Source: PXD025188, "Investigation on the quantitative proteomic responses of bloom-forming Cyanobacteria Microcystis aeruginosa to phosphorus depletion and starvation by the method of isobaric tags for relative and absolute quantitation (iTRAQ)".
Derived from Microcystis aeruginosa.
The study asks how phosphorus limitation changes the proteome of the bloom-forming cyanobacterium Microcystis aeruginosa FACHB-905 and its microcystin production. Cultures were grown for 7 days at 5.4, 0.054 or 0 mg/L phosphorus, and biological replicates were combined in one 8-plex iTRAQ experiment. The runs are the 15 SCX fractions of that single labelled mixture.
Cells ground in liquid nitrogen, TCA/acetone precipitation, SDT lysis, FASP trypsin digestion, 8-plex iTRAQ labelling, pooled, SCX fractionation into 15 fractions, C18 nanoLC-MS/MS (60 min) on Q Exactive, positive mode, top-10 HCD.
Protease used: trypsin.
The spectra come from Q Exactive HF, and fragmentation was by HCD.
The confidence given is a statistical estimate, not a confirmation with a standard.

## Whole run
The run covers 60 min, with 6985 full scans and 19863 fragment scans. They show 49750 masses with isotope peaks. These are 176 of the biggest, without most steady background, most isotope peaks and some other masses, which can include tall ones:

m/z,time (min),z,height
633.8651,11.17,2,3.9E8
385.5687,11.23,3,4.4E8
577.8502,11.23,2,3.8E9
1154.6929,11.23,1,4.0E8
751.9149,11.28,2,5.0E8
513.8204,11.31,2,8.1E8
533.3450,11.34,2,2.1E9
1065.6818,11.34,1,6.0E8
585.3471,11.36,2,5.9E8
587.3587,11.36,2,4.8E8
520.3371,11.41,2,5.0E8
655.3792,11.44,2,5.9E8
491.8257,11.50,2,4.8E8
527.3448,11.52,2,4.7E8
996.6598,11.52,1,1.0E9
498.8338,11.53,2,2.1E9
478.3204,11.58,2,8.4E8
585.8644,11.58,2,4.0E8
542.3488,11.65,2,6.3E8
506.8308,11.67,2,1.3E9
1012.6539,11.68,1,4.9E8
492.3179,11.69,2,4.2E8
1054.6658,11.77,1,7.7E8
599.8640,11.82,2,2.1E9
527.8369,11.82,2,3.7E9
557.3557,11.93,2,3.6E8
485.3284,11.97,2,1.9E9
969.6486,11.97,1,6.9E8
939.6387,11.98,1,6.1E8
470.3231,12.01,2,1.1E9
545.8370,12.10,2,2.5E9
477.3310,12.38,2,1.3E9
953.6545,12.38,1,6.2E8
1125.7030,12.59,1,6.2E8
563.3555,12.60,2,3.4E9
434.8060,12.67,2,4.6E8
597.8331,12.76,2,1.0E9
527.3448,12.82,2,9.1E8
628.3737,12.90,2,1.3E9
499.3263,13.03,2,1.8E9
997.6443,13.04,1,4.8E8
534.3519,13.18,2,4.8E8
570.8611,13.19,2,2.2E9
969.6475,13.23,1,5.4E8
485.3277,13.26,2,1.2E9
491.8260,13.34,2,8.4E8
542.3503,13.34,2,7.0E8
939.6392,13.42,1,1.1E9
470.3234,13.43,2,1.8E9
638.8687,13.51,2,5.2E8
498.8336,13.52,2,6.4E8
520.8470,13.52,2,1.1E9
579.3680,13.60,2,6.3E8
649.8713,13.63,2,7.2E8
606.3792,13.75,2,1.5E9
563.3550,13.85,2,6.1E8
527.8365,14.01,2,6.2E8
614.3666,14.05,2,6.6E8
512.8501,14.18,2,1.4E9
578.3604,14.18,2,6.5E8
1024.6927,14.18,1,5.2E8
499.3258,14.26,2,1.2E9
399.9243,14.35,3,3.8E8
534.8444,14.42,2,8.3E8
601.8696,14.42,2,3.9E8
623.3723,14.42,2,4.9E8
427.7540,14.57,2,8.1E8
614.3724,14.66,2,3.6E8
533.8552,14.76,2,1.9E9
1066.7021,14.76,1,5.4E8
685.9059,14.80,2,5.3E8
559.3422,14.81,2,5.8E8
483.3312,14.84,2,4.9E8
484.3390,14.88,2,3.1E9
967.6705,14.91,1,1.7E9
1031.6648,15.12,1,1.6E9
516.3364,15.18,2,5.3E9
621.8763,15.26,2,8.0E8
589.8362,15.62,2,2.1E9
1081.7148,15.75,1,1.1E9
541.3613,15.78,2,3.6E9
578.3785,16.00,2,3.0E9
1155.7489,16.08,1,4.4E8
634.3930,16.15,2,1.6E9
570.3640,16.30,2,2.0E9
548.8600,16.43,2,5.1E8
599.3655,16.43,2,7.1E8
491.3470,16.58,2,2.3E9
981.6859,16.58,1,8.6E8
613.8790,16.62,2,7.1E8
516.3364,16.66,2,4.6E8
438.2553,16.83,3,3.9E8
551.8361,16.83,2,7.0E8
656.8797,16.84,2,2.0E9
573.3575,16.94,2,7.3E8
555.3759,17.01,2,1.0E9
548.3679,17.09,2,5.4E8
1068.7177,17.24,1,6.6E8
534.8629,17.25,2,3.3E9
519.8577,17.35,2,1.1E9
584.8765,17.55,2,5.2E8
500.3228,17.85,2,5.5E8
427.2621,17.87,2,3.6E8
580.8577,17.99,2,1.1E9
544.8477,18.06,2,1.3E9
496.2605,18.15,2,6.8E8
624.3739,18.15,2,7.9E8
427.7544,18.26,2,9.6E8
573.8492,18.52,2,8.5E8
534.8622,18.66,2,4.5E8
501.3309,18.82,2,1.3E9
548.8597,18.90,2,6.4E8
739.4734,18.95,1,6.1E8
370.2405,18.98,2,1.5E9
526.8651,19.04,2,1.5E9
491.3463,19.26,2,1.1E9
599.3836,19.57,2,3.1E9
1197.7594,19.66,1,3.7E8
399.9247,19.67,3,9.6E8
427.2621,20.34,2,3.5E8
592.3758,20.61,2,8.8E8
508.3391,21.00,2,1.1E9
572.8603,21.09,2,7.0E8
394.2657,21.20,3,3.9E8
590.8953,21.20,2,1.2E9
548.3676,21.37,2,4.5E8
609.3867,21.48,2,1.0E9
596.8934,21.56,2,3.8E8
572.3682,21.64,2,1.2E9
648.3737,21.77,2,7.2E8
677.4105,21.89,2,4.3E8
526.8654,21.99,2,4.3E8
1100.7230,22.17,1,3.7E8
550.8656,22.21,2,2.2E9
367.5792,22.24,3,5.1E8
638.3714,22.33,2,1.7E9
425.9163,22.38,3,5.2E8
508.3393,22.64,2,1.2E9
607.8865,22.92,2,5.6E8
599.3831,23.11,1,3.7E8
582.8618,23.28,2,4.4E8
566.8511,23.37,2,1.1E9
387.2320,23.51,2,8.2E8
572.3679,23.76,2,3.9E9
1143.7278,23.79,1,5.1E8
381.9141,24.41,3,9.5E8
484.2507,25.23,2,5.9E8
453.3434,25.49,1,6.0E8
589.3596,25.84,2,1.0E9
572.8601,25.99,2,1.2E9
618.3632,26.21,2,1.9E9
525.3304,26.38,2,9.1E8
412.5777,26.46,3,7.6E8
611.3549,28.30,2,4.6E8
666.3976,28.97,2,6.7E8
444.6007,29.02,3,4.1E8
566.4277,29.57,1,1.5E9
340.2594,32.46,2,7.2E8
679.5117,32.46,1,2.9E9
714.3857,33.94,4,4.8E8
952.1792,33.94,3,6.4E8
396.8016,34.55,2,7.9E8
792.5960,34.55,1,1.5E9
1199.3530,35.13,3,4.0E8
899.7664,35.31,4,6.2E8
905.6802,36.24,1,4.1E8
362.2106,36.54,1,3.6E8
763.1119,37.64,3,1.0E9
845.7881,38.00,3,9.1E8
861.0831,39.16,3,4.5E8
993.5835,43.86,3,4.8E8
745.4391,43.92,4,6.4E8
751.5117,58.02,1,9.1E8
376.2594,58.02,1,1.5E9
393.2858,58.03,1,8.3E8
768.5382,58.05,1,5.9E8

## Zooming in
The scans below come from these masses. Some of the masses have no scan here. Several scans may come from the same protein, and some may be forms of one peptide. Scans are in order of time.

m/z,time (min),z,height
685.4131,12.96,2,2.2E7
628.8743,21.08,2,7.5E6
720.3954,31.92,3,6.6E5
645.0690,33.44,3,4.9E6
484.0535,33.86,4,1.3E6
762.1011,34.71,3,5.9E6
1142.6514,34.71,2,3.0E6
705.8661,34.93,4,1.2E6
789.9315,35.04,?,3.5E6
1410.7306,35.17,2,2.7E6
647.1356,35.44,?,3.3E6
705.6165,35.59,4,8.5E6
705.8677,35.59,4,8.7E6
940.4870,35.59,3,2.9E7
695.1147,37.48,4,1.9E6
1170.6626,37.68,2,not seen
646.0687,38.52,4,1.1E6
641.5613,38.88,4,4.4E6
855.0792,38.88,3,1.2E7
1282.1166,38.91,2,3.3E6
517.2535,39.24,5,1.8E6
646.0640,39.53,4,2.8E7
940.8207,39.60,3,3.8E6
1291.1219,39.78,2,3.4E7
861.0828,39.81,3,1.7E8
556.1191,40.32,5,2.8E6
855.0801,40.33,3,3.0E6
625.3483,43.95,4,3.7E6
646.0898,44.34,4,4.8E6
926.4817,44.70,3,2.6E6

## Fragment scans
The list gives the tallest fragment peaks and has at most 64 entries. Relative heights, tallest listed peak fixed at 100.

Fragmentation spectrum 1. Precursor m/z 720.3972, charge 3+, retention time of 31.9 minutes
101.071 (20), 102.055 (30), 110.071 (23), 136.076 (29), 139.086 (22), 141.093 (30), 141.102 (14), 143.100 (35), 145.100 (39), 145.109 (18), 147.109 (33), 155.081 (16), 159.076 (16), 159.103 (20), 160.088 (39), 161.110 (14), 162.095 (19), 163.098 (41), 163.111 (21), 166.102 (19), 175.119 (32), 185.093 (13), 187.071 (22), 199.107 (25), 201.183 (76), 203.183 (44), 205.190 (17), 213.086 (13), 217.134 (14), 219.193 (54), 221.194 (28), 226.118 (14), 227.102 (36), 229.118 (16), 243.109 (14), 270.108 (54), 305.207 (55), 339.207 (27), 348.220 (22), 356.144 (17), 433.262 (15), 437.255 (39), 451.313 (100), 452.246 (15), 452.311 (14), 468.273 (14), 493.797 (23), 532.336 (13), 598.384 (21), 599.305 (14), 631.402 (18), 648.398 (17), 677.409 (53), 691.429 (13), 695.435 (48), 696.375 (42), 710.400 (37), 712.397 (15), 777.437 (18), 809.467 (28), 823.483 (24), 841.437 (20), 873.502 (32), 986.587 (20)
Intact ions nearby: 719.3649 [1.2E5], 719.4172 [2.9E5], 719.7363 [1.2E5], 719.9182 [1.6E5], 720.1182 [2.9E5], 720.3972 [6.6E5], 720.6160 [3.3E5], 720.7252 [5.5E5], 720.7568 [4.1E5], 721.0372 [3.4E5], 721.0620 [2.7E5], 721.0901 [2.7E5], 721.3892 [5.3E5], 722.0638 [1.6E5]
Candidates, best first:
  (itraq8)-YIDIVEGTGETPQ(deam)K(itraq8)	25%
Ion assignments:
y1 451.313
whole tag 305.207
y3 677.409
b3 696.375
imm. E 102.055
imm. Y 136.076
b4 809.467
y3(2+) 339.207
b1 468.273

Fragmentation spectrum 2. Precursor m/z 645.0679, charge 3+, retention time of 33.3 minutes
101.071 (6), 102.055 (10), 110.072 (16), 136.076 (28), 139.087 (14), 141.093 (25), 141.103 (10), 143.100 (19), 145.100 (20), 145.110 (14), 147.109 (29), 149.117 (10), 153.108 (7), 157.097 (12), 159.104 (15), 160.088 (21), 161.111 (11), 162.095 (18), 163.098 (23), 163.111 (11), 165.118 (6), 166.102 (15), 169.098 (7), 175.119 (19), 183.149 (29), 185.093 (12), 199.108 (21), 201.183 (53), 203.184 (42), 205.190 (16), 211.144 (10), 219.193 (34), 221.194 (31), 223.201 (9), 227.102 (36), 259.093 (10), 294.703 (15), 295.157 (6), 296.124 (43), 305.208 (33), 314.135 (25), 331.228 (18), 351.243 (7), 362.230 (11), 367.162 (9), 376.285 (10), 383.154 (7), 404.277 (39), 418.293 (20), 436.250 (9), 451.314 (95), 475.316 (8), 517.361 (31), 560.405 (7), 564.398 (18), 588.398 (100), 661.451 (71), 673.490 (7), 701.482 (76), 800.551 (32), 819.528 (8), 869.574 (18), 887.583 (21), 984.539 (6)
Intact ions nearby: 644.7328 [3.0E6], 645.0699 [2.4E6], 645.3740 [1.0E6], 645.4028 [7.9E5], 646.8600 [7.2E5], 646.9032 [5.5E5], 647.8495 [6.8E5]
Candidates, best first:
  (itraq8)-VIAIVSPESAPIK(itraq8) via the M+1 peak	99%
Ion assignments:
b3 588.398
y1 451.314
b4 701.482
y3 661.451
internal SPE-18 296.124
b1 404.277
whole tag 305.208
b5 800.551
b2 517.361
internal SPE 314.135
b6 887.583
y2 564.398
b6-18 869.574
y3(2+) 331.228
a1 376.285
imm. E 102.055
a3 560.405
a4 673.490

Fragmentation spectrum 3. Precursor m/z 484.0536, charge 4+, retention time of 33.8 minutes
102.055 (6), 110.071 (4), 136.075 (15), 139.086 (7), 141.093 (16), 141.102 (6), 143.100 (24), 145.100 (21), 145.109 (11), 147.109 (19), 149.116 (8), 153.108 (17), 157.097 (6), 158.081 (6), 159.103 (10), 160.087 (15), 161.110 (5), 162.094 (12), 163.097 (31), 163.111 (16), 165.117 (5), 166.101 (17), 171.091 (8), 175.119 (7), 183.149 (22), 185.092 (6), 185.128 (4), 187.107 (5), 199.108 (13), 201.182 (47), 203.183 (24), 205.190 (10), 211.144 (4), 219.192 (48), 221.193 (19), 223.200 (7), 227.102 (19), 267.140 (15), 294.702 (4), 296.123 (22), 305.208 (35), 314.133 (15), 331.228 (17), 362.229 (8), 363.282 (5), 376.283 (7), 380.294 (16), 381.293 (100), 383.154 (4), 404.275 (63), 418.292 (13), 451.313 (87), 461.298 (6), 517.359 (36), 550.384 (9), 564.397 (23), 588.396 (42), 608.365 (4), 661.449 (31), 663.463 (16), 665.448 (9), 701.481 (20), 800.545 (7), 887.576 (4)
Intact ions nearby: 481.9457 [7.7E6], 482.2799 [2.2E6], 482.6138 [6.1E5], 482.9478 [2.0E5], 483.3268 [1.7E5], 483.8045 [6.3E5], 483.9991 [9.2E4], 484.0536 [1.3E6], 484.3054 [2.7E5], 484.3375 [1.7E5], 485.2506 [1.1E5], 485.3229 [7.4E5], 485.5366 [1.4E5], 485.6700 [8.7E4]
Candidates, best first:
  (itraq8)-VIAIVSPESAPIK(itraq8) via the M+1 peak	99%
Ion assignments:
y1 451.313
b1 404.275
b3 588.396
b2 517.359
whole tag 305.208
y3 661.449
y2 564.397
internal SPE-18 296.123
b4 701.481
y3(2+) 331.228
internal SPE 314.133
a1 376.283
b5 800.545
imm. E 102.055
b6 887.576

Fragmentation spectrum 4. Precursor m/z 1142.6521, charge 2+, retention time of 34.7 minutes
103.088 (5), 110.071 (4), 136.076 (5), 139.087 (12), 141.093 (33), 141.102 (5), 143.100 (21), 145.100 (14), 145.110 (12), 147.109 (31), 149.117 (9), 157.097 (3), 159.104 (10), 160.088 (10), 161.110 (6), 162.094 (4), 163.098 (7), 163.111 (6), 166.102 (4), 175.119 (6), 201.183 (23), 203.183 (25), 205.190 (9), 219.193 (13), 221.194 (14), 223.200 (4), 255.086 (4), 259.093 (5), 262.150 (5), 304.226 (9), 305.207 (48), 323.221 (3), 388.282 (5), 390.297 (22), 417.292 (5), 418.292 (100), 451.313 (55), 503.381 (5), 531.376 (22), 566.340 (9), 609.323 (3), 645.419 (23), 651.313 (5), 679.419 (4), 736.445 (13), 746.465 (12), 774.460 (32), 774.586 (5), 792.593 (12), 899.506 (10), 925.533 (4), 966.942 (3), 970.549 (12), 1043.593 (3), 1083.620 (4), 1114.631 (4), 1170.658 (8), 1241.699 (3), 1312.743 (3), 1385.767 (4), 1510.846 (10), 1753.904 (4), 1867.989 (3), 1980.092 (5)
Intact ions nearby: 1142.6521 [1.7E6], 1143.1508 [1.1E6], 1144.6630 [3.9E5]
Candidates, best first:
  (itraq8)-IINEPTAASLAYGLDK(itraq8)	99%
Ion assignments:
b1 418.292
y1 451.313
whole tag 305.207
b4 774.460
b3 645.419
b2 531.376
a1 390.297
y4 736.445
y6 970.549
a4 746.465
y12 1510.846
y5 899.506
y2 566.340
y8 1170.658
a2 503.381
imm. Y 136.076
y14 1753.904
y3 679.419
b8 1114.631
y7 1083.620
b11 1385.767
y9 1241.699
b7 1043.593
y10 1312.743

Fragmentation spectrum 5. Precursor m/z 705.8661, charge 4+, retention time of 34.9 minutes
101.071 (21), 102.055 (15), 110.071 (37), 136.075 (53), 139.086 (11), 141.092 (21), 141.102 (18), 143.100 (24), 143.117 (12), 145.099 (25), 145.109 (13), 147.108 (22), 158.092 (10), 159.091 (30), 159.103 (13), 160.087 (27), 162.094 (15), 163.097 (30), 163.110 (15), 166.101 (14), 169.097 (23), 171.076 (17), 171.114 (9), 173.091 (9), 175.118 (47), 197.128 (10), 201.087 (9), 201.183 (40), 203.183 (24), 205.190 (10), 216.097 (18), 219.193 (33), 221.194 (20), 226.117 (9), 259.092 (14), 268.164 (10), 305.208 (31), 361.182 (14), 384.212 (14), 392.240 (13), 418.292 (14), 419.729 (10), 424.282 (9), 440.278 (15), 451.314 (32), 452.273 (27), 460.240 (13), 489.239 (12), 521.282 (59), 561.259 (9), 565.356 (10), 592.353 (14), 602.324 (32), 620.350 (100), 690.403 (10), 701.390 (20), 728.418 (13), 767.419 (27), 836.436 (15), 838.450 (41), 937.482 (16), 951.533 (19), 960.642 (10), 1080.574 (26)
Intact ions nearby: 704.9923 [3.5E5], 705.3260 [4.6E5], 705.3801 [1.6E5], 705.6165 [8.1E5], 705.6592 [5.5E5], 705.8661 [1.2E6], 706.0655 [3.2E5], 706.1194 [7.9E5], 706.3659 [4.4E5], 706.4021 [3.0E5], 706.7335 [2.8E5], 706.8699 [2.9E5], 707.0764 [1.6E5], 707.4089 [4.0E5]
Candidates, best first:
  (itraq8)-SEVFSTAVDGQTNVEIHVLQGER via the M+1 peak	90%
  (itraq8)-SEVFSTAVDGQTN(deam)VEIHVLQGER	5%
A deamidated peptide is hard to tell from a heavier isotope of the unmodified one.
Ion assignments, taking the likeliest candidate:
b3 620.350
b2 521.282
y1 175.118
y7 838.450
imm. H 110.071
y5 602.324
whole tag 305.208
b4 767.419
y9 1080.574
imm. Q 101.071
y6 701.390
y8 951.533
b6-18 937.482
b5-18 836.436
imm. E 102.055
a3 592.353
y3 361.182
b1 392.240
y4 489.239
y1-17 158.092
y7(2+) 419.729

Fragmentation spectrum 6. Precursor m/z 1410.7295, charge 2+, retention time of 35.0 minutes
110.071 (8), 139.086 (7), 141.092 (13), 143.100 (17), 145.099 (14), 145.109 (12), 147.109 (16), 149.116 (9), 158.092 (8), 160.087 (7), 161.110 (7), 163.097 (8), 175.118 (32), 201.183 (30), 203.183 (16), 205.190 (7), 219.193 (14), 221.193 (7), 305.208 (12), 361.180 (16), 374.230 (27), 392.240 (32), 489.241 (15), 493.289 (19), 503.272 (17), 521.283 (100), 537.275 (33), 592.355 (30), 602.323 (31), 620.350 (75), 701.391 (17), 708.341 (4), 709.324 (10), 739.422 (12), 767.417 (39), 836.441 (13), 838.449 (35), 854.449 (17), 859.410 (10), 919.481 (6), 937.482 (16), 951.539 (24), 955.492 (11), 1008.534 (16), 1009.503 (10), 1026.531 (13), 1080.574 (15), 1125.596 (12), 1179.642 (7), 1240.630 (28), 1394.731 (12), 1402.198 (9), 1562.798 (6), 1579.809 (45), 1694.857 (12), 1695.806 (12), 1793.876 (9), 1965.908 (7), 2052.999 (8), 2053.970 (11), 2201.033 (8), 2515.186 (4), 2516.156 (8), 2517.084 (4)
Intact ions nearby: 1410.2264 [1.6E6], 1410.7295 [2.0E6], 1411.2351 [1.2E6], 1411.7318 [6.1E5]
Candidates, best first:
  (itraq8)-SEVFSTAVDGQTNVEIHVLQGER via the M+1 peak	99%
Ion assignments:
b2 521.283
b3 620.350
y14 1579.809
b4 767.417
y7 838.449
b1 392.240
y1 175.118
y5 602.323
a3 592.355
b9 1240.630
y8 951.539
a2 493.289
b2-18 503.272
b5 854.449
y6 701.391
b6-18 937.482
b7-18 1008.534
y3 361.180
y9 1080.574
y4 489.241
b7 1026.531
b5-18 836.441
y12 1394.731
y15 1694.857
a4 739.422
b8 1125.596
b6 955.492
y16 1793.876
imm. H 110.071
y1-17 158.092
y19 2052.999
y10 1179.642
y14-17 1562.798

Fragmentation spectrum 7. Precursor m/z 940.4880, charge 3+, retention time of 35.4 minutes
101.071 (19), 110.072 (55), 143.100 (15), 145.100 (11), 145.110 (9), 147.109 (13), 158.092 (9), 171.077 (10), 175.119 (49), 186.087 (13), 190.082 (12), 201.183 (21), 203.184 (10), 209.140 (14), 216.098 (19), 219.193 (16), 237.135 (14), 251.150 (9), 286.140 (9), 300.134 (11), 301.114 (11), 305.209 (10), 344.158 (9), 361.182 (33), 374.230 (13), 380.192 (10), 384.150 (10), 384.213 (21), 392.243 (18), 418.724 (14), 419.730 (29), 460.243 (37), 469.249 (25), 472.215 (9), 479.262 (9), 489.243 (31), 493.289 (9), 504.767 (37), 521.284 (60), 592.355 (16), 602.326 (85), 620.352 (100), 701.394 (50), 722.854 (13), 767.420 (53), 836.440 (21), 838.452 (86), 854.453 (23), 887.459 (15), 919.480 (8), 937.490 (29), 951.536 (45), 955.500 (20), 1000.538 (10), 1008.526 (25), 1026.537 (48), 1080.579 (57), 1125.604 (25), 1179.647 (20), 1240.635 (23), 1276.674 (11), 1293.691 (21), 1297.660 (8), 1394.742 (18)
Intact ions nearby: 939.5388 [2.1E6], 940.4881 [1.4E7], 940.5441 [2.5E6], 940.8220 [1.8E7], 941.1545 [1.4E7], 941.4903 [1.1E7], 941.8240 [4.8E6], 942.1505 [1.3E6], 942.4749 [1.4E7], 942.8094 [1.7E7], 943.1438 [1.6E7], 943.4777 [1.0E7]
Candidates, best first:
  (itraq8)-SEVFSTAVDGQTNVEIHVLQGER	99%
Ion assignments:
b3 620.352
y7 838.452
y5 602.326
b2 521.284
y9 1080.579
imm. H 110.072
b4 767.420
y6 701.394
y1 175.119
b7 1026.537
y8 951.536
y3 361.182
y4 489.243
b6-18 937.490
y7(2+) 419.730
b8 1125.604
b7-18 1008.526
b9 1240.635
b5 854.453
b5-18 836.440
y11 1293.691
y10 1179.647
b6 955.500
imm. Q 101.071
internal TN 216.098
b1 392.243
y12 1394.742
a3 592.355
internal HV 237.135
internal HV-28 209.140
internal GQ 186.087
internal DGQ 301.114
y11-17 1276.674
internal EIH 380.192
internal IH 251.150
a2 493.289
y4-17 472.215
internal VEIH 479.262
y1-17 158.092
y3-17 344.158
internal AVD 286.140
b10 1297.660

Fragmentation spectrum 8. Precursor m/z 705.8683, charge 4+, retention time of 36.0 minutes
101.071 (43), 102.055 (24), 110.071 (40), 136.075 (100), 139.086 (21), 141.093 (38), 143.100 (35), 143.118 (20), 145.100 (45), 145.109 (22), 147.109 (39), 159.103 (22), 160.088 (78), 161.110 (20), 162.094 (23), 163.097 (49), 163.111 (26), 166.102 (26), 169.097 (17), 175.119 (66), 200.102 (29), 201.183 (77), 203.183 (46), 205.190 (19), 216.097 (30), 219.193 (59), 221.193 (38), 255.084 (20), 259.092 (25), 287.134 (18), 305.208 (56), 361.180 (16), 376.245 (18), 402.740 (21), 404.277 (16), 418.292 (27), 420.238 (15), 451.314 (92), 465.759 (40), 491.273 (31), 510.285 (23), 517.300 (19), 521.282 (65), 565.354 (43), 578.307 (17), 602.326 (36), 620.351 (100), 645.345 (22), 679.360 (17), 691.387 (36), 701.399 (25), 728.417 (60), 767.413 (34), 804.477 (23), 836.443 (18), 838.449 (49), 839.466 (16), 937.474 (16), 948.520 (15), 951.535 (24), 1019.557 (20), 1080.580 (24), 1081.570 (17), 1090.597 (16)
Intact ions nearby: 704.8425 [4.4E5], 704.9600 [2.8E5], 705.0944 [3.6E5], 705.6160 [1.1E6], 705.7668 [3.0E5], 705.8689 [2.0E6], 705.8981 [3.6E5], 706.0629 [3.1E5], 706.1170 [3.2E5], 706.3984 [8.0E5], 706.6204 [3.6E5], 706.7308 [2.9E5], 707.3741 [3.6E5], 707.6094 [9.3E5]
Candidates, best first:
  (itraq8)-SEVFSTAVDGQTNVEIHVLQGER via the M+1 peak	85%
Ion assignments:
b3 620.351
y1 175.119
b2 521.282
y7 838.449
imm. Q 101.071
imm. H 110.071
y5 602.326
b4 767.413
y6 701.399
imm. E 102.055
y9 1080.580
y8 951.535
b5-18 836.443
y2-17 287.134
y3 361.180

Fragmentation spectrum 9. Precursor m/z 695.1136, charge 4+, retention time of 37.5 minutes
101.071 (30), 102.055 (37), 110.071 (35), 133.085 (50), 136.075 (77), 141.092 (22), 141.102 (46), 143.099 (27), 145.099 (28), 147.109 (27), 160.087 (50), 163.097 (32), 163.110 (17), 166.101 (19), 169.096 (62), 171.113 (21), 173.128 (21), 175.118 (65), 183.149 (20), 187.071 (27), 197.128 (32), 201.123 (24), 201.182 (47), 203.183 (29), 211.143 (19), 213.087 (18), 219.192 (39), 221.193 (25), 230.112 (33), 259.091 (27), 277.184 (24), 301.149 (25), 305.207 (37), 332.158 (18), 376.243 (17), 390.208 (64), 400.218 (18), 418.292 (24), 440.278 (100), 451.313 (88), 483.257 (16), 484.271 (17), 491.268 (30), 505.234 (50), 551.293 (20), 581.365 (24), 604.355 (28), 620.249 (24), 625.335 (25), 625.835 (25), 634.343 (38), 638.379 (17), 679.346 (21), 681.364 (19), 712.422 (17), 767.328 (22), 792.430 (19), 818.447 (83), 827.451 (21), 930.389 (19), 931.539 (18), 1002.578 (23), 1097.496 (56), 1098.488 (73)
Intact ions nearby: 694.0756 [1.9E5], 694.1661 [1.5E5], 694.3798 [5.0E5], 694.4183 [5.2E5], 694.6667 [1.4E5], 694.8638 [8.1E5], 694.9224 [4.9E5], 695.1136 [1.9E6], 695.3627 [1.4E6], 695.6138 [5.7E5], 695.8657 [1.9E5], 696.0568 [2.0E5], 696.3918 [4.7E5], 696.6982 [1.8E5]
Candidates, best first:
  (itraq8)-YLGETVTQAVITVPAYFN(deam)DSQR	90%
Ion assignments:
a1 440.278
imm. Y 136.075
y9 1098.488
y1 175.118
y3 390.208
y4 505.234
imm. E 102.055
imm. Q 101.071
internal TQA 301.149
y6 767.328
y7 930.389
internal PAY 332.158
internal VTQA 400.218
b3 638.379

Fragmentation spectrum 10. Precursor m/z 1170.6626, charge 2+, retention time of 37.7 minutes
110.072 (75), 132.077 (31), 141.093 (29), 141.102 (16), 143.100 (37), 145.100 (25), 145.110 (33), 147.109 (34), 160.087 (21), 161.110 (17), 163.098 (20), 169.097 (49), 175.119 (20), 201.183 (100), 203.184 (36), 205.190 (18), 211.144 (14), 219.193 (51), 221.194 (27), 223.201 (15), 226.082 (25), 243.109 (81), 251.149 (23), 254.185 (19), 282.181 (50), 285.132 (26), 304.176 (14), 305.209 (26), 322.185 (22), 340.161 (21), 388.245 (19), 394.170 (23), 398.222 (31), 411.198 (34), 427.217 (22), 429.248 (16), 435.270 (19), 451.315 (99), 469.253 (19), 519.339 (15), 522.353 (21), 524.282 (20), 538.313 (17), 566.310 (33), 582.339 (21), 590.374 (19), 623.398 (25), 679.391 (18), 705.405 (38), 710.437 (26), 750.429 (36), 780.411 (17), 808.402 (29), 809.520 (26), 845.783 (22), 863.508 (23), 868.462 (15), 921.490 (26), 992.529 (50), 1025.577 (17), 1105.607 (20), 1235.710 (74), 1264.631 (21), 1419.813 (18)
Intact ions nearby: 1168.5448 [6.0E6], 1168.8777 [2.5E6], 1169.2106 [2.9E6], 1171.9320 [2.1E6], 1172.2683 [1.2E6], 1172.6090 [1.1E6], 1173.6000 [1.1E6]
Candidates, best first:
  NQPAIFHLAIPITDVSTAK(itraq8)	99%
Ion assignments:
y1 451.315
b2 243.109
imm. H 110.072
y9 1235.710
internal PAI 282.181
b9 992.529
b4 411.198
internal PAIFH 566.310
b7 808.402
y4 710.437
b8 921.490
whole tag 305.209
b2-17 226.082
y3 623.398
b4-17 394.170
internal HLA 322.185
internal PITD 427.217
y2 522.353
b3 340.161
b5 524.282
b10 1105.607
internal AIFH 469.253
internal HLAI 435.270
internal PAIFHL 679.391
y11 1419.813
a7 780.411
y7 1025.577
internal PAIF 429.248

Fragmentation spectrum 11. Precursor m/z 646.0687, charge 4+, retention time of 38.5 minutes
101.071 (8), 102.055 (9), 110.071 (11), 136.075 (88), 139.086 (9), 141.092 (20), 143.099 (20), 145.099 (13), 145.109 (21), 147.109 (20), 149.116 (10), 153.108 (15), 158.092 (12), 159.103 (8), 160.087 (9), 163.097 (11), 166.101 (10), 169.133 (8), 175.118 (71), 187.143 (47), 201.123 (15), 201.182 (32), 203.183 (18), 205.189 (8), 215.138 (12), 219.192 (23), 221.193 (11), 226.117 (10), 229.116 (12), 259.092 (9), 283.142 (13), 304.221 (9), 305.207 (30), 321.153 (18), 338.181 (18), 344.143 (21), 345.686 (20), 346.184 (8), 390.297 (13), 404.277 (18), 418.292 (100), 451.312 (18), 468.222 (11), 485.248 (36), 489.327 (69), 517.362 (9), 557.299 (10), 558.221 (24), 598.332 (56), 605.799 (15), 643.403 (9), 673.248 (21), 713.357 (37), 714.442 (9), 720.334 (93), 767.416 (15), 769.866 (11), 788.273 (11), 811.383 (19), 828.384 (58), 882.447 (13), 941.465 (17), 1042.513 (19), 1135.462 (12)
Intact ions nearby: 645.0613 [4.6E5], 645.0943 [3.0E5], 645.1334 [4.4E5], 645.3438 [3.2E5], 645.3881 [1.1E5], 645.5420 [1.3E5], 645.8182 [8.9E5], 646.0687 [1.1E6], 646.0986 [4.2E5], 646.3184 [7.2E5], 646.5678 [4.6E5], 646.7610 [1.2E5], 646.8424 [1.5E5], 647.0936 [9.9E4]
Candidates, best first:
  (itraq8)-LAYDDGRDNDVTIDDLFYR via the M+1 peak	99%
Ion assignments:
b1 418.292
b10(2+) 720.334
imm. Y 136.075
y1 175.118
b2 489.327
y6 828.384
y4 598.332
internal TI-28 187.143
y5 713.357
y3 485.248
internal IDD 344.143
b12-18(2+) 811.383
y8 1042.513
y2 338.181
y2-17 321.153
y7 941.465
b4 767.416
internal VT 201.123
b8(2+) 605.799
b5 882.447
a1 390.297
internal TI 215.138
y1-17 158.092
internal ID 229.116
y3-17 468.222
b11(2+) 769.866

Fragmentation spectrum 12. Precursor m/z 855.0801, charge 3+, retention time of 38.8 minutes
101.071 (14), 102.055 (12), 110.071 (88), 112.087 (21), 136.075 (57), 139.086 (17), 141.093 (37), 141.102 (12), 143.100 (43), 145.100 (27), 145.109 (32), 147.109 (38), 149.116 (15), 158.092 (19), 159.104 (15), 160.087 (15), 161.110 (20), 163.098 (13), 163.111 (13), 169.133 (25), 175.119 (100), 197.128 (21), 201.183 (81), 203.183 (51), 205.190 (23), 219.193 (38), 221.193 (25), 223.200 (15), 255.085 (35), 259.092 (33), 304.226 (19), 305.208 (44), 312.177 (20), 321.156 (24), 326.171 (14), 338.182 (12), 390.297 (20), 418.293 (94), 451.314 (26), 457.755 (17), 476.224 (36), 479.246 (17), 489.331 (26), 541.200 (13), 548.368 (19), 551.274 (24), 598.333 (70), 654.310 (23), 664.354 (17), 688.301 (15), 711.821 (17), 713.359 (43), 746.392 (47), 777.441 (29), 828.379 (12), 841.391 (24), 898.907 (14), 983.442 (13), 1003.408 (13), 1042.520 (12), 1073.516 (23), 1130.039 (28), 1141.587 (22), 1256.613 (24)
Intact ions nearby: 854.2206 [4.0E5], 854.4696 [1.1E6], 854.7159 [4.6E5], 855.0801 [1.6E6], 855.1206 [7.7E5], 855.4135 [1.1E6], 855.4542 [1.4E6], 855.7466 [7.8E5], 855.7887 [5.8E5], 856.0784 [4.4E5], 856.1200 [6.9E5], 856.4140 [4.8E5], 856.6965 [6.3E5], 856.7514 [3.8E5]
Candidates, best first:
  (itraq8)-LAYDDGRDN(-nh3)DVTIDDLFYR	70%
Ion assignments:
y1 175.119
b1 418.293
y4 598.333
imm. Y 136.075
y5 713.359
b2 489.331
y2-17 321.156
y10 1256.613
y14(2+) 841.391
b9(2+) 654.310
y9 1141.587
imm. R-17 112.087
a1 390.297
y1-17 158.092
b10(2+) 711.821
y15(2+) 898.907
b15(2+) 983.442
y8 1042.520
y2 338.182
y6 828.379

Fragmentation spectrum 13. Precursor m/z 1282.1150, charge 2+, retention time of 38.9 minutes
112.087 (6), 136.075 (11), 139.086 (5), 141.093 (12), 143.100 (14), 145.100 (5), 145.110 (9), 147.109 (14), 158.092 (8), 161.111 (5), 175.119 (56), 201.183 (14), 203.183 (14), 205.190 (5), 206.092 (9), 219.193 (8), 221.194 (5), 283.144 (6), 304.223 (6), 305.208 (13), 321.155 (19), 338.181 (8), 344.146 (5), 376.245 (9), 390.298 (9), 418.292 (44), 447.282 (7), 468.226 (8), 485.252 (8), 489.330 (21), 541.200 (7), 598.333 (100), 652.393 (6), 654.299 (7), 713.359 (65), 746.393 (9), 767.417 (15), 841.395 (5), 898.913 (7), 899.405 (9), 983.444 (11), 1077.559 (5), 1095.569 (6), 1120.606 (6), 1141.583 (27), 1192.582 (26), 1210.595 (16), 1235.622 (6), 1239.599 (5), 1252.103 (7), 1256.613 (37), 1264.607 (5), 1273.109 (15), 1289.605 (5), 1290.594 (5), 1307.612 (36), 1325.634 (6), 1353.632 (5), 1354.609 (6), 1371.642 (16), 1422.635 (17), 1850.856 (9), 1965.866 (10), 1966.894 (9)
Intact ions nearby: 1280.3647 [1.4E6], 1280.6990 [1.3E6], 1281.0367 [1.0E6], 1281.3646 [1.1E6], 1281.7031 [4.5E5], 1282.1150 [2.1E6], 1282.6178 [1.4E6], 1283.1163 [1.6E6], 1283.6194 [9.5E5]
Candidates, best first:
  (itraq8)-LAYDDGRDN(-nh3)DVTIDDLFYR	90%
Ion assignments:
y4 598.333
y5 713.359
y1 175.119
b1 418.292
y10 1256.613
b9 1307.612
y9 1141.583
b8-18 1192.582
b2 489.330
y2-17 321.155
b10 1422.635
b8 1210.595
b4 767.417
precursor-18(2+) 1273.109
imm. Y 136.075
b15(2+) 983.444
b15 1965.866
a1 390.298
b14 1850.856
y3-17 468.226
y2 338.181
y1-17 158.092
y3 485.252
b9(2+) 654.299
y15(2+) 898.913
b7 1095.569
b3 652.393
imm. R-17 112.087
b7-18 1077.559
y10-17 1239.599
b9-17 1290.594
y11 1353.632
y14(2+) 841.395
b9-18 1289.605
internal IDD 344.146

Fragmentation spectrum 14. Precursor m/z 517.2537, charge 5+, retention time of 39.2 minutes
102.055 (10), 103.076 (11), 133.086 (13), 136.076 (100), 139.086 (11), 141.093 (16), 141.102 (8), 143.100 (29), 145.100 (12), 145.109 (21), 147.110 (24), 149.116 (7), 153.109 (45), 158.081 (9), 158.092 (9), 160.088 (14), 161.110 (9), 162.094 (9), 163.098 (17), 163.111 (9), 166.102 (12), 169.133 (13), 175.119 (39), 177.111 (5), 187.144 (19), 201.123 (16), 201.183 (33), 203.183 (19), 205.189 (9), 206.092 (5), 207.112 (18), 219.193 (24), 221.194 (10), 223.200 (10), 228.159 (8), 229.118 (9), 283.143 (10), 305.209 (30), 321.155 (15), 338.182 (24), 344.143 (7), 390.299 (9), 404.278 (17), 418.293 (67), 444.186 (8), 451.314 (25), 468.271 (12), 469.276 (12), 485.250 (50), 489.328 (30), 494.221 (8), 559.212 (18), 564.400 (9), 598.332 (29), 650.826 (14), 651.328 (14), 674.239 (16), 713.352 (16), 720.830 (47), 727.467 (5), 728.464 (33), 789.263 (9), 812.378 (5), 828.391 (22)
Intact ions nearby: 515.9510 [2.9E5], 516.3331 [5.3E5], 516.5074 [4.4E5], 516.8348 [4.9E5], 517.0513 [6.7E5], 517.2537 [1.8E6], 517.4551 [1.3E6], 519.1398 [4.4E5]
Candidates, best first:
  (itraq8)-LAYDDGRDN(deam)DVTIDDLFYR via the M+1 peak	85%
Ion assignments:
imm. Y 136.076
b1 418.293
y3 485.250
b10(2+) 720.830
y1 175.119
b2 489.328
y4 598.332
y2 338.182
y6 828.391
y5 713.352
y2-17 321.155
y1-17 158.092
a1 390.299
internal DDGR 444.186
internal IDD 344.143
b12-17(2+) 812.378

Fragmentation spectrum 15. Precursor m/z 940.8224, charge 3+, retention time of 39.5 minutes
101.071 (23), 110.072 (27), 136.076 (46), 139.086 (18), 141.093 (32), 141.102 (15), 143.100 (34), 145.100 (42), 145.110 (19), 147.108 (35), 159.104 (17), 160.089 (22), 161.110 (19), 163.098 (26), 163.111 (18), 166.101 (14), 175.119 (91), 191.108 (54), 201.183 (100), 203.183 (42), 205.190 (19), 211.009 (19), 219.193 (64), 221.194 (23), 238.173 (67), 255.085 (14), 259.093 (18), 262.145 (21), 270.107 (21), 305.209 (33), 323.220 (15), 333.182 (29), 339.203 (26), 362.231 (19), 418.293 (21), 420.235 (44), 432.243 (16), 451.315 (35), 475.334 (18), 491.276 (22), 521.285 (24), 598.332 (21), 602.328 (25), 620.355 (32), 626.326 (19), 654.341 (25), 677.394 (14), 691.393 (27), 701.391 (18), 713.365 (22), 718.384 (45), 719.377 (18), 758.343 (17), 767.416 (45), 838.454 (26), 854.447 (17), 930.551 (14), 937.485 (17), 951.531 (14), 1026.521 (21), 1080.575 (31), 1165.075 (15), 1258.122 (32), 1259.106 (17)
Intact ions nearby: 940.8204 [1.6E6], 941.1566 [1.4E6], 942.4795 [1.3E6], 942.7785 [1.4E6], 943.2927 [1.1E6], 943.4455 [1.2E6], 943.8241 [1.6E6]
Candidates, best first:
  (itraq8)-SEVFSTAVDGQTNVEIHVLQGER via the M+1 peak	95%
Ion assignments:
y1 175.119
b4 767.416
whole tag 305.209
b3 620.355
y9 1080.575
imm. H 110.072
y7 838.454
y5 602.328
b2 521.285
imm. Q 101.071
b7 1026.521
y6 701.391
b6-18 937.485
b5 854.447
y8 951.531

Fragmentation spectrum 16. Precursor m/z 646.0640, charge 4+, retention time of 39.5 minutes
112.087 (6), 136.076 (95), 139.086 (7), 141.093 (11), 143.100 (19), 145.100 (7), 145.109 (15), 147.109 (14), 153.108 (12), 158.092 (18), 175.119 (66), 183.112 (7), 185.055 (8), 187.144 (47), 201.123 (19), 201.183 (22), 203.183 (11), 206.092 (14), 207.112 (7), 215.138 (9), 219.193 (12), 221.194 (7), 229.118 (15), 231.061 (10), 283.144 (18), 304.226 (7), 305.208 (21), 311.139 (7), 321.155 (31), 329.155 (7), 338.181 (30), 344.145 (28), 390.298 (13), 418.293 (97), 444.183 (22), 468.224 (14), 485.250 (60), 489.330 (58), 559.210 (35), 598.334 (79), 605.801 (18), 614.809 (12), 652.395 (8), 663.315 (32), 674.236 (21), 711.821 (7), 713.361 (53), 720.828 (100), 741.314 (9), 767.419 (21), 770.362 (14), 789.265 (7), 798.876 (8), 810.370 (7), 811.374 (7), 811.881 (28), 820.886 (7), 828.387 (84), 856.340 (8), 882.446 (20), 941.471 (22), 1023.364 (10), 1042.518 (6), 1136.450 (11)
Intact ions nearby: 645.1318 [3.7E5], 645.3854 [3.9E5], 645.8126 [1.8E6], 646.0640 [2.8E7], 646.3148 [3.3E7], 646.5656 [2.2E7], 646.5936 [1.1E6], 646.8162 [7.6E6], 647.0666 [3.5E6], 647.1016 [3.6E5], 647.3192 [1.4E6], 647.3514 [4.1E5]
Relative to scan 13, the neutral mass is about 18.01 Da heavier. Recurring here: that scan's b2, b3, b4, y1, y2, y3, y4 and y5. Shifted by that mass, divided by the ion's charge: that scan's b9(2+) to 663.315.
Candidates, best first:
  (itraq8)-LAYDDGRDN(deam)DVTIDDLFYR	98%
Ion assignments:
b10(2+) 720.828
b1 418.293
imm. Y 136.076
y6 828.387
y4 598.334
y1 175.119
y3 485.250
b2 489.330
y5 713.361
internal TI-28 187.144
b9(2+) 663.315
y2-17 321.155
y2 338.181
internal IDD 344.145
b12-18(2+) 811.881
internal DDGR 444.183
y7 941.471
b4 767.419
b5 882.446
internal VT 201.123
b8(2+) 605.801
y1-17 158.092
internal FY-28 283.144
internal ID 229.118
y3-17 468.224
b11(2+) 770.362
a1 390.298
internal DD 231.061
internal TI 215.138
b3 652.395
internal DGR 329.155
b12(2+) 820.886
y6-18 M+1 811.374
internal FY 311.139
y6-18 810.370
b10-18(2+) 711.821
internal VT-18 183.112
y8 1042.518
imm. R-17 112.087

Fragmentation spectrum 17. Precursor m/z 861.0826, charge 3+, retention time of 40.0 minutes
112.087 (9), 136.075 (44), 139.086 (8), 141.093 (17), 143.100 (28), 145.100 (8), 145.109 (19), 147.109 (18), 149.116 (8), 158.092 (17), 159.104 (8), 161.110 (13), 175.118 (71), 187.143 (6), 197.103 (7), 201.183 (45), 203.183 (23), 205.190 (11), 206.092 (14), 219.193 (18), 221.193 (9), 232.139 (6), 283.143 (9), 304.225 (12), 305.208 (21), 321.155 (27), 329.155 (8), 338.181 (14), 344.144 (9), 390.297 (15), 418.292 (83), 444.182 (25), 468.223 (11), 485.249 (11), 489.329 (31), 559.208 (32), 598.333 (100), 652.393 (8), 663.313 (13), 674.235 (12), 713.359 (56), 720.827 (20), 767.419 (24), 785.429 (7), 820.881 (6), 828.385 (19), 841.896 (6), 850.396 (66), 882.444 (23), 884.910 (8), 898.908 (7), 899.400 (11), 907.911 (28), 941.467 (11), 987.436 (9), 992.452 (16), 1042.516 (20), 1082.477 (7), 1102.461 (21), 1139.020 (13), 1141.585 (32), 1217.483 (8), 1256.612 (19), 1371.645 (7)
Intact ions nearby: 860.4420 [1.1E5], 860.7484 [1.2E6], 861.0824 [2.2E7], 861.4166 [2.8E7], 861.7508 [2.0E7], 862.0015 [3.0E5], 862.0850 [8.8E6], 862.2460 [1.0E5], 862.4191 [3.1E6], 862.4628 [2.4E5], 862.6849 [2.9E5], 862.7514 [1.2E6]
Same neutral mass as scan 16, in a different charge state and at about the same time. Recurring here: scan 16's y1, y2, y3, y4, y5, y6, y7 and y8.
Candidates, best first:
  (itraq8)-LAYDDGRDN(deam)DVTIDDLFYR	99%
Ion assignments:
y4 598.333
b1 418.292
y1 175.118
y14(2+) 850.396
y5 713.359
imm. Y 136.075
y9 1141.585
b2 489.329
y15(2+) 907.911
y2-17 321.155
internal DDGR 444.182
b4 767.419
b5 882.444
y8 1042.516
b10(2+) 720.827
y6 828.385
y10 1256.612
y1-17 158.092
b15(2+) 992.452
a1 390.297
y2 338.181
b9(2+) 663.313
y3-17 468.223
y7 941.467
y3 485.249
y15-17(2+) 899.400
internal IDD 344.144
imm. R-17 112.087
internal DGR 329.155
b3 652.393
y18(2+) 1082.477
y11 1371.645
y15-18(2+) 898.908
b12(2+) 820.881

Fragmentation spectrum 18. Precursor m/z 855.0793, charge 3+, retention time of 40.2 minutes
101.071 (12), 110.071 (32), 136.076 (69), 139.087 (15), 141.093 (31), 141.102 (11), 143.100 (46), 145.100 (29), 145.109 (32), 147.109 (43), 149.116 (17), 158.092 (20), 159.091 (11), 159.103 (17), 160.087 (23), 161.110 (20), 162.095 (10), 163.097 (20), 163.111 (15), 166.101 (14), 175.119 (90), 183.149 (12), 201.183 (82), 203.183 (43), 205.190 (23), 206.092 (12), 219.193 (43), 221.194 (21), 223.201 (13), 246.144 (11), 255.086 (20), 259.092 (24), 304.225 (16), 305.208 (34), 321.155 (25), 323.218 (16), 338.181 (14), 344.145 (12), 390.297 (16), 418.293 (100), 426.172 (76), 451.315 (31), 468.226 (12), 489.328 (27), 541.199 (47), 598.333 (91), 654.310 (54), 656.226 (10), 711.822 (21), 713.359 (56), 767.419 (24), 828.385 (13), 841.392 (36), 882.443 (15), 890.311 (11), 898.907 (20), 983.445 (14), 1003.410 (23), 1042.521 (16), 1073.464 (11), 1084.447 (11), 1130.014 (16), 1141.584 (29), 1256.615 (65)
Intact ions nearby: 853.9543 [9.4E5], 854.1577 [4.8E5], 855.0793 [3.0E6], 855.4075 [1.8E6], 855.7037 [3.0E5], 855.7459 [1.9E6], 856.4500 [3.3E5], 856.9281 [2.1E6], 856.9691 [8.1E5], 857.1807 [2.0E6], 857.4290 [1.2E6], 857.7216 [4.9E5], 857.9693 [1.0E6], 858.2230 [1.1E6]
The same neutral mass as scan 13, at another charge. Recurring here: scan 13's y1, y2, y4, y5, y9, y10, y14(2+) and y15(2+).
Candidates, best first:
  (itraq8)-LAYDDGRDN(-nh3)DVTIDDLFYR	70%
Ion assignments:
b1 418.293
y4 598.333
y1 175.119
internal GRDN(-nh3) 426.172
imm. Y 136.076
y10 1256.615
y5 713.359
b9(2+) 654.310
y14(2+) 841.392
y9 1141.584
b2 489.328
y2-17 321.155
b4 767.419
b10(2+) 711.822
y1-17 158.092
y15(2+) 898.907
a1 390.297
y8 1042.521
b5 882.443
b15(2+) 983.445
y2 338.181
y6 828.385
internal IDD 344.145
y3-17 468.226
y18(2+) 1073.464

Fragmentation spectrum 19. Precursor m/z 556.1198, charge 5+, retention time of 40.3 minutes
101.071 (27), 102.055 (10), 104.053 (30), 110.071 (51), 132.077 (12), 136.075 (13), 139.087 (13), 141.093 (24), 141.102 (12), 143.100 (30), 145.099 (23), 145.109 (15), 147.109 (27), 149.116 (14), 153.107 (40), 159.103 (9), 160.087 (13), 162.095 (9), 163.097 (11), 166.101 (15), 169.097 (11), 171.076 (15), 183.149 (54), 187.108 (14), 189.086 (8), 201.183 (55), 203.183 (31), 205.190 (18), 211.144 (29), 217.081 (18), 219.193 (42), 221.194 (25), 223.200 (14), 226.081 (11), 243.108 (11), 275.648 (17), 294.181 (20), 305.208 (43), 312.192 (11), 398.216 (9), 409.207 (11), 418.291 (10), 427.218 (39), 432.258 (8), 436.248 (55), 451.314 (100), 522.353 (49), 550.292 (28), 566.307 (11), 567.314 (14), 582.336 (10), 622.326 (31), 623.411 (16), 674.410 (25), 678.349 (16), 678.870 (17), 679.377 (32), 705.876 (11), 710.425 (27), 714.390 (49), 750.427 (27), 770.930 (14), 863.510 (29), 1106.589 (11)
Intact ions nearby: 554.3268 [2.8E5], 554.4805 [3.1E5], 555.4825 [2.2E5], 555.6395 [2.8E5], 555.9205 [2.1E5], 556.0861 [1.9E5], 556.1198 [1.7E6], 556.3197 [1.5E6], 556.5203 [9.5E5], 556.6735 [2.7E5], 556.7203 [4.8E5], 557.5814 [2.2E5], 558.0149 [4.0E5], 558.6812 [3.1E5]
Candidates, best first:
  (itraq8)-MNQPAIFHLAIPITDVSTAK(itraq8) via the M+1 peak	99%
Ion assignments:
y1 451.314
b1 436.248
imm. H 110.071
b10(2+) 714.390
y2 522.353
whole tag 305.208
internal PITD 427.218
b9(2+) M+1 679.377
b8(2+) 622.326
imm. M 104.053
b2 550.292
imm. Q 101.071
y4 710.425
internal PIT-18 294.181
b9(2+) 678.870
b3 678.349
b11(2+) 770.930
internal PAIFH M+1 567.314
b7 1106.589
b10-17(2+) 705.876
internal PIT 312.192
internal PAIFH 566.307
internal IFH 398.216

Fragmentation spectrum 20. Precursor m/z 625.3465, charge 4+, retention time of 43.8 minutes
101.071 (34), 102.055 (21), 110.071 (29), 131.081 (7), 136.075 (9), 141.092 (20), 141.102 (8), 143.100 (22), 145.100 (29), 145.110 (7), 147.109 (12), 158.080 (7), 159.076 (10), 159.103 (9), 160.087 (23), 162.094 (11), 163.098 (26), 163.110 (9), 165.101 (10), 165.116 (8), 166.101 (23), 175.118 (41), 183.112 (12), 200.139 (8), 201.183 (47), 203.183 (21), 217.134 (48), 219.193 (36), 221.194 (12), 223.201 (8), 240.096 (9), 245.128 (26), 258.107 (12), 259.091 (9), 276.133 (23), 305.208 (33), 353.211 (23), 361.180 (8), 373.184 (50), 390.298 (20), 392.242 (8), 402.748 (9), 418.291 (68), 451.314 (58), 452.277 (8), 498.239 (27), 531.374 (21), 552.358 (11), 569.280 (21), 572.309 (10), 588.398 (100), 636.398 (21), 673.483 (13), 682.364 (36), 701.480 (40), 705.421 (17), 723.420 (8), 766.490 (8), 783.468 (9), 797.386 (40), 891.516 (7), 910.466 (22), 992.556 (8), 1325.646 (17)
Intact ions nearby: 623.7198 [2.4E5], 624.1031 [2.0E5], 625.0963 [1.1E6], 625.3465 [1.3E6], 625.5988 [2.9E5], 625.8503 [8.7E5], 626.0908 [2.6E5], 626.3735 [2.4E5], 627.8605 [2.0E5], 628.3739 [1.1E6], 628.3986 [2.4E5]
Candidates, best first:
  (itraq8)-ILGIPFQVSAEQIDLAHADR via the M+1 peak	95%
Ion assignments:
b3 588.398
b1 418.291
internal PFQ 373.184
y1 175.118
y7 797.386
b4 701.480
y6 682.364
imm. Q 101.071
whole tag 305.208
imm. H 110.071
y4 498.239
y5-18(2+) 276.133
y8 910.466
y5 569.280
imm. E 102.055
b2 531.374
a1 390.298
y12 1325.646
a4 673.483
y3 361.180

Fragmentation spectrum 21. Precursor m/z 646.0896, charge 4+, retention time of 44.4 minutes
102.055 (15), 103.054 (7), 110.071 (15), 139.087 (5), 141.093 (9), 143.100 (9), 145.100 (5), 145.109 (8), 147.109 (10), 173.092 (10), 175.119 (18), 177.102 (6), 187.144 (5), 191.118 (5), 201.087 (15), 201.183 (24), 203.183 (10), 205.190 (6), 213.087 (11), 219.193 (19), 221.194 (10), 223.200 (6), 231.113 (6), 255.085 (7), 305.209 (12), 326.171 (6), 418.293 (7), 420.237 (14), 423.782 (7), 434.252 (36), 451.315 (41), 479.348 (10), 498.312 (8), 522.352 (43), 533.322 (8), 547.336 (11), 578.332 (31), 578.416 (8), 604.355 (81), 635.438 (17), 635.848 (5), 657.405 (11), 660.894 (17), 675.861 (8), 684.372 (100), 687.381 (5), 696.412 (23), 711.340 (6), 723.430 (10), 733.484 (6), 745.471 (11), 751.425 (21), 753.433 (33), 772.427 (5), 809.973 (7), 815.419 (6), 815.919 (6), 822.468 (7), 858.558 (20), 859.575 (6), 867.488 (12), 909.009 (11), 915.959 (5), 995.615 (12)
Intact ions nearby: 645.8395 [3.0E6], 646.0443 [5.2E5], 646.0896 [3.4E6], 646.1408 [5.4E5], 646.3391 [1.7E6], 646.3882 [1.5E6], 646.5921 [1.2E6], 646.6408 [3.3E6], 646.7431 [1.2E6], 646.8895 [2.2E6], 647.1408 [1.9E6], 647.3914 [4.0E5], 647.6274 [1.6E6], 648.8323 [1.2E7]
Candidates, best first:
  (itraq8)-ELGFAEFDPDNIRDILQQR via the M+1 peak	90%
Ion assignments:
y11(2+) 684.372
b3 604.355
b1 434.252
y9(2+) 578.332
b4 751.425
y1 175.119
imm. E 102.055
b2 547.336
y5 657.405
a4 723.430
y11-17(2+) 675.861
b5 822.468
y13(2+) M+1 815.919
internal PDNIRD 711.340
y13(2+) 815.419
y6 772.427
y10(2+) 635.848

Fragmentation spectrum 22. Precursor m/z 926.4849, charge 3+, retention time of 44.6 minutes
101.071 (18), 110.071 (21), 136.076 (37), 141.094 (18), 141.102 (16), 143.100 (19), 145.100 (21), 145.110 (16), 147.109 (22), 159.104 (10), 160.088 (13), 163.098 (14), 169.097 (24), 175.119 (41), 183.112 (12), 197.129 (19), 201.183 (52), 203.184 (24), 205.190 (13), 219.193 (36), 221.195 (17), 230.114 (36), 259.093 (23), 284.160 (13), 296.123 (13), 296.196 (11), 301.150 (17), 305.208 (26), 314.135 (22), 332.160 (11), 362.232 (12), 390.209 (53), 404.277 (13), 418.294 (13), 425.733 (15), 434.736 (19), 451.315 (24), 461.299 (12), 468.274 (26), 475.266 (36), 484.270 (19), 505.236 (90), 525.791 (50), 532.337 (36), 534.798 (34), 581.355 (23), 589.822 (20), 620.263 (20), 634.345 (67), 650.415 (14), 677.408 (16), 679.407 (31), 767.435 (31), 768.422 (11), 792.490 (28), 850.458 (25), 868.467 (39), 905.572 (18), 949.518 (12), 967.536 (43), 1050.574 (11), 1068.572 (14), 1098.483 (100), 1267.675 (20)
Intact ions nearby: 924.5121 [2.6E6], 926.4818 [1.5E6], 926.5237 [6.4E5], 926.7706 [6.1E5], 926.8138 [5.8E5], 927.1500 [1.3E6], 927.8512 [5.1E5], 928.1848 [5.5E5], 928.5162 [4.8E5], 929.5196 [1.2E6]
Same neutral mass as scan 9, in a different charge state, but 7 min later. Shared peaks include scan 9's y1, y3, y4 and y9.
Candidates, best first:
  (itraq8)-YLGETVTQAVITVPAYFN(deam)DSQR	99%
Ion assignments:
y9 1098.483
y4 505.236
y3 390.209
b6 967.536
y1 175.119
b5 868.467
imm. Y 136.076
b1 468.274
b5-18 850.458
b2 581.355
b9 1267.675
y5 620.263
imm. Q 101.071
internal TQA 301.150
b7 1068.572
b6-18 949.518
b7-18 1050.574
internal PAY 332.160

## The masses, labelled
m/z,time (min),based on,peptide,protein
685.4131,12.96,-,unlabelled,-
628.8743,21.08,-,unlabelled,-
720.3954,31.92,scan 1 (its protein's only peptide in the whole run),(itraq8)-YIDIVEGTGETPQ(deam)K(itraq8) (only a guess),"ytfC, if the peptide is right (rests on one peptide)"
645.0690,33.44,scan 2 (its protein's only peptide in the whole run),(itraq8)-VIAIVSPESAPIK(itraq8) via the M+1 peak,MAE_11840 (rests on one peptide)
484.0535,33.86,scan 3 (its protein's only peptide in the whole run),(itraq8)-VIAIVSPESAPIK(itraq8) via the M+1 peak,MAE_11840 (rests on one peptide)
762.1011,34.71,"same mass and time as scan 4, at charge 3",(itraq8)-IINEPTAASLAYGLDK(itraq8),dnaK
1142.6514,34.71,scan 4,(itraq8)-IINEPTAASLAYGLDK(itraq8),dnaK
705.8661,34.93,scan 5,(itraq8)-SEVFSTAVDGQTNVEIHVLQGER via the M+1 peak,dnaK
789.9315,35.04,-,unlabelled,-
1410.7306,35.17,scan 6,(itraq8)-SEVFSTAVDGQTNVEIHVLQGER via the M+1 peak,dnaK
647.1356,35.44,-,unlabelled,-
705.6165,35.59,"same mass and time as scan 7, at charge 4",(itraq8)-SEVFSTAVDGQTNVEIHVLQGER,dnaK
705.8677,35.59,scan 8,(itraq8)-SEVFSTAVDGQTNVEIHVLQGER via the M+1 peak,dnaK
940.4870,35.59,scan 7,(itraq8)-SEVFSTAVDGQTNVEIHVLQGER,dnaK
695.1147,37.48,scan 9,(itraq8)-YLGETVTQAVITVPAYFN(deam)DSQR,dnaK
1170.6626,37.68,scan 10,NQPAIFHLAIPITDVSTAK(itraq8),Glyoxalase family protein (B0JS98)
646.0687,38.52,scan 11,(itraq8)-LAYDDGRDNDVTIDDLFYR via the M+1 peak,Porin type major outer membrane protein (B0JJH9)
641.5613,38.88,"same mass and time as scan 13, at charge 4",(itraq8)-LAYDDGRDN(-nh3)DVTIDDLFYR,Porin type major outer membrane protein (B0JJH9)
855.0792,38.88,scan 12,(itraq8)-LAYDDGRDN(-nh3)DVTIDDLFYR (uncertain),"Porin type major outer membrane protein (B0JJH9), if the peptide is right"
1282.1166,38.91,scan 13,(itraq8)-LAYDDGRDN(-nh3)DVTIDDLFYR,Porin type major outer membrane protein (B0JJH9)
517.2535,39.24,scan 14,(itraq8)-LAYDDGRDN(deam)DVTIDDLFYR via the M+1 peak,Porin type major outer membrane protein (B0JJH9)
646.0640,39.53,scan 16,(itraq8)-LAYDDGRDN(deam)DVTIDDLFYR,Porin type major outer membrane protein (B0JJH9)
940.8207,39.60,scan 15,(itraq8)-SEVFSTAVDGQTNVEIHVLQGER via the M+1 peak,dnaK
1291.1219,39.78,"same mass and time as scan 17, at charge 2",(itraq8)-LAYDDGRDN(deam)DVTIDDLFYR,Porin type major outer membrane protein (B0JJH9)
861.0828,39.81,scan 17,(itraq8)-LAYDDGRDN(deam)DVTIDDLFYR,Porin type major outer membrane protein (B0JJH9)
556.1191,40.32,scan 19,(itraq8)-MNQPAIFHLAIPITDVSTAK(itraq8) via the M+1 peak,Glyoxalase family protein (B0JS98)
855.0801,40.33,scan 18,(itraq8)-LAYDDGRDN(-nh3)DVTIDDLFYR (uncertain),"Porin type major outer membrane protein (B0JJH9), if the peptide is right"
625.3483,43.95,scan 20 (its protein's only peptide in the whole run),(itraq8)-ILGIPFQVSAEQIDLAHADR via the M+1 peak,Heat shock protein DnaJ-like (B0JTG8) (rests on one peptide)
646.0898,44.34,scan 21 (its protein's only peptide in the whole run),(itraq8)-ELGFAEFDPDNIRDILQQR via the M+1 peak,metH (rests on one peptide)
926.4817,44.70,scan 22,(itraq8)-YLGETVTQAVITVPAYFN(deam)DSQR,dnaK

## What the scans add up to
- Scans 4, 5, 6, 7, 8, 9, 15 and 22: 3 peptides of Chaperone protein DnaK (dnaK, B0JTZ6). These scans cover residues 130-151, 168-183 and 418-440 of its 634 residues.
- Scans 10 and 19: 2 peptides of Glyoxalase family protein (MAE_42340, B0JS98). These scans cover residues 1-20 of its 144 residues.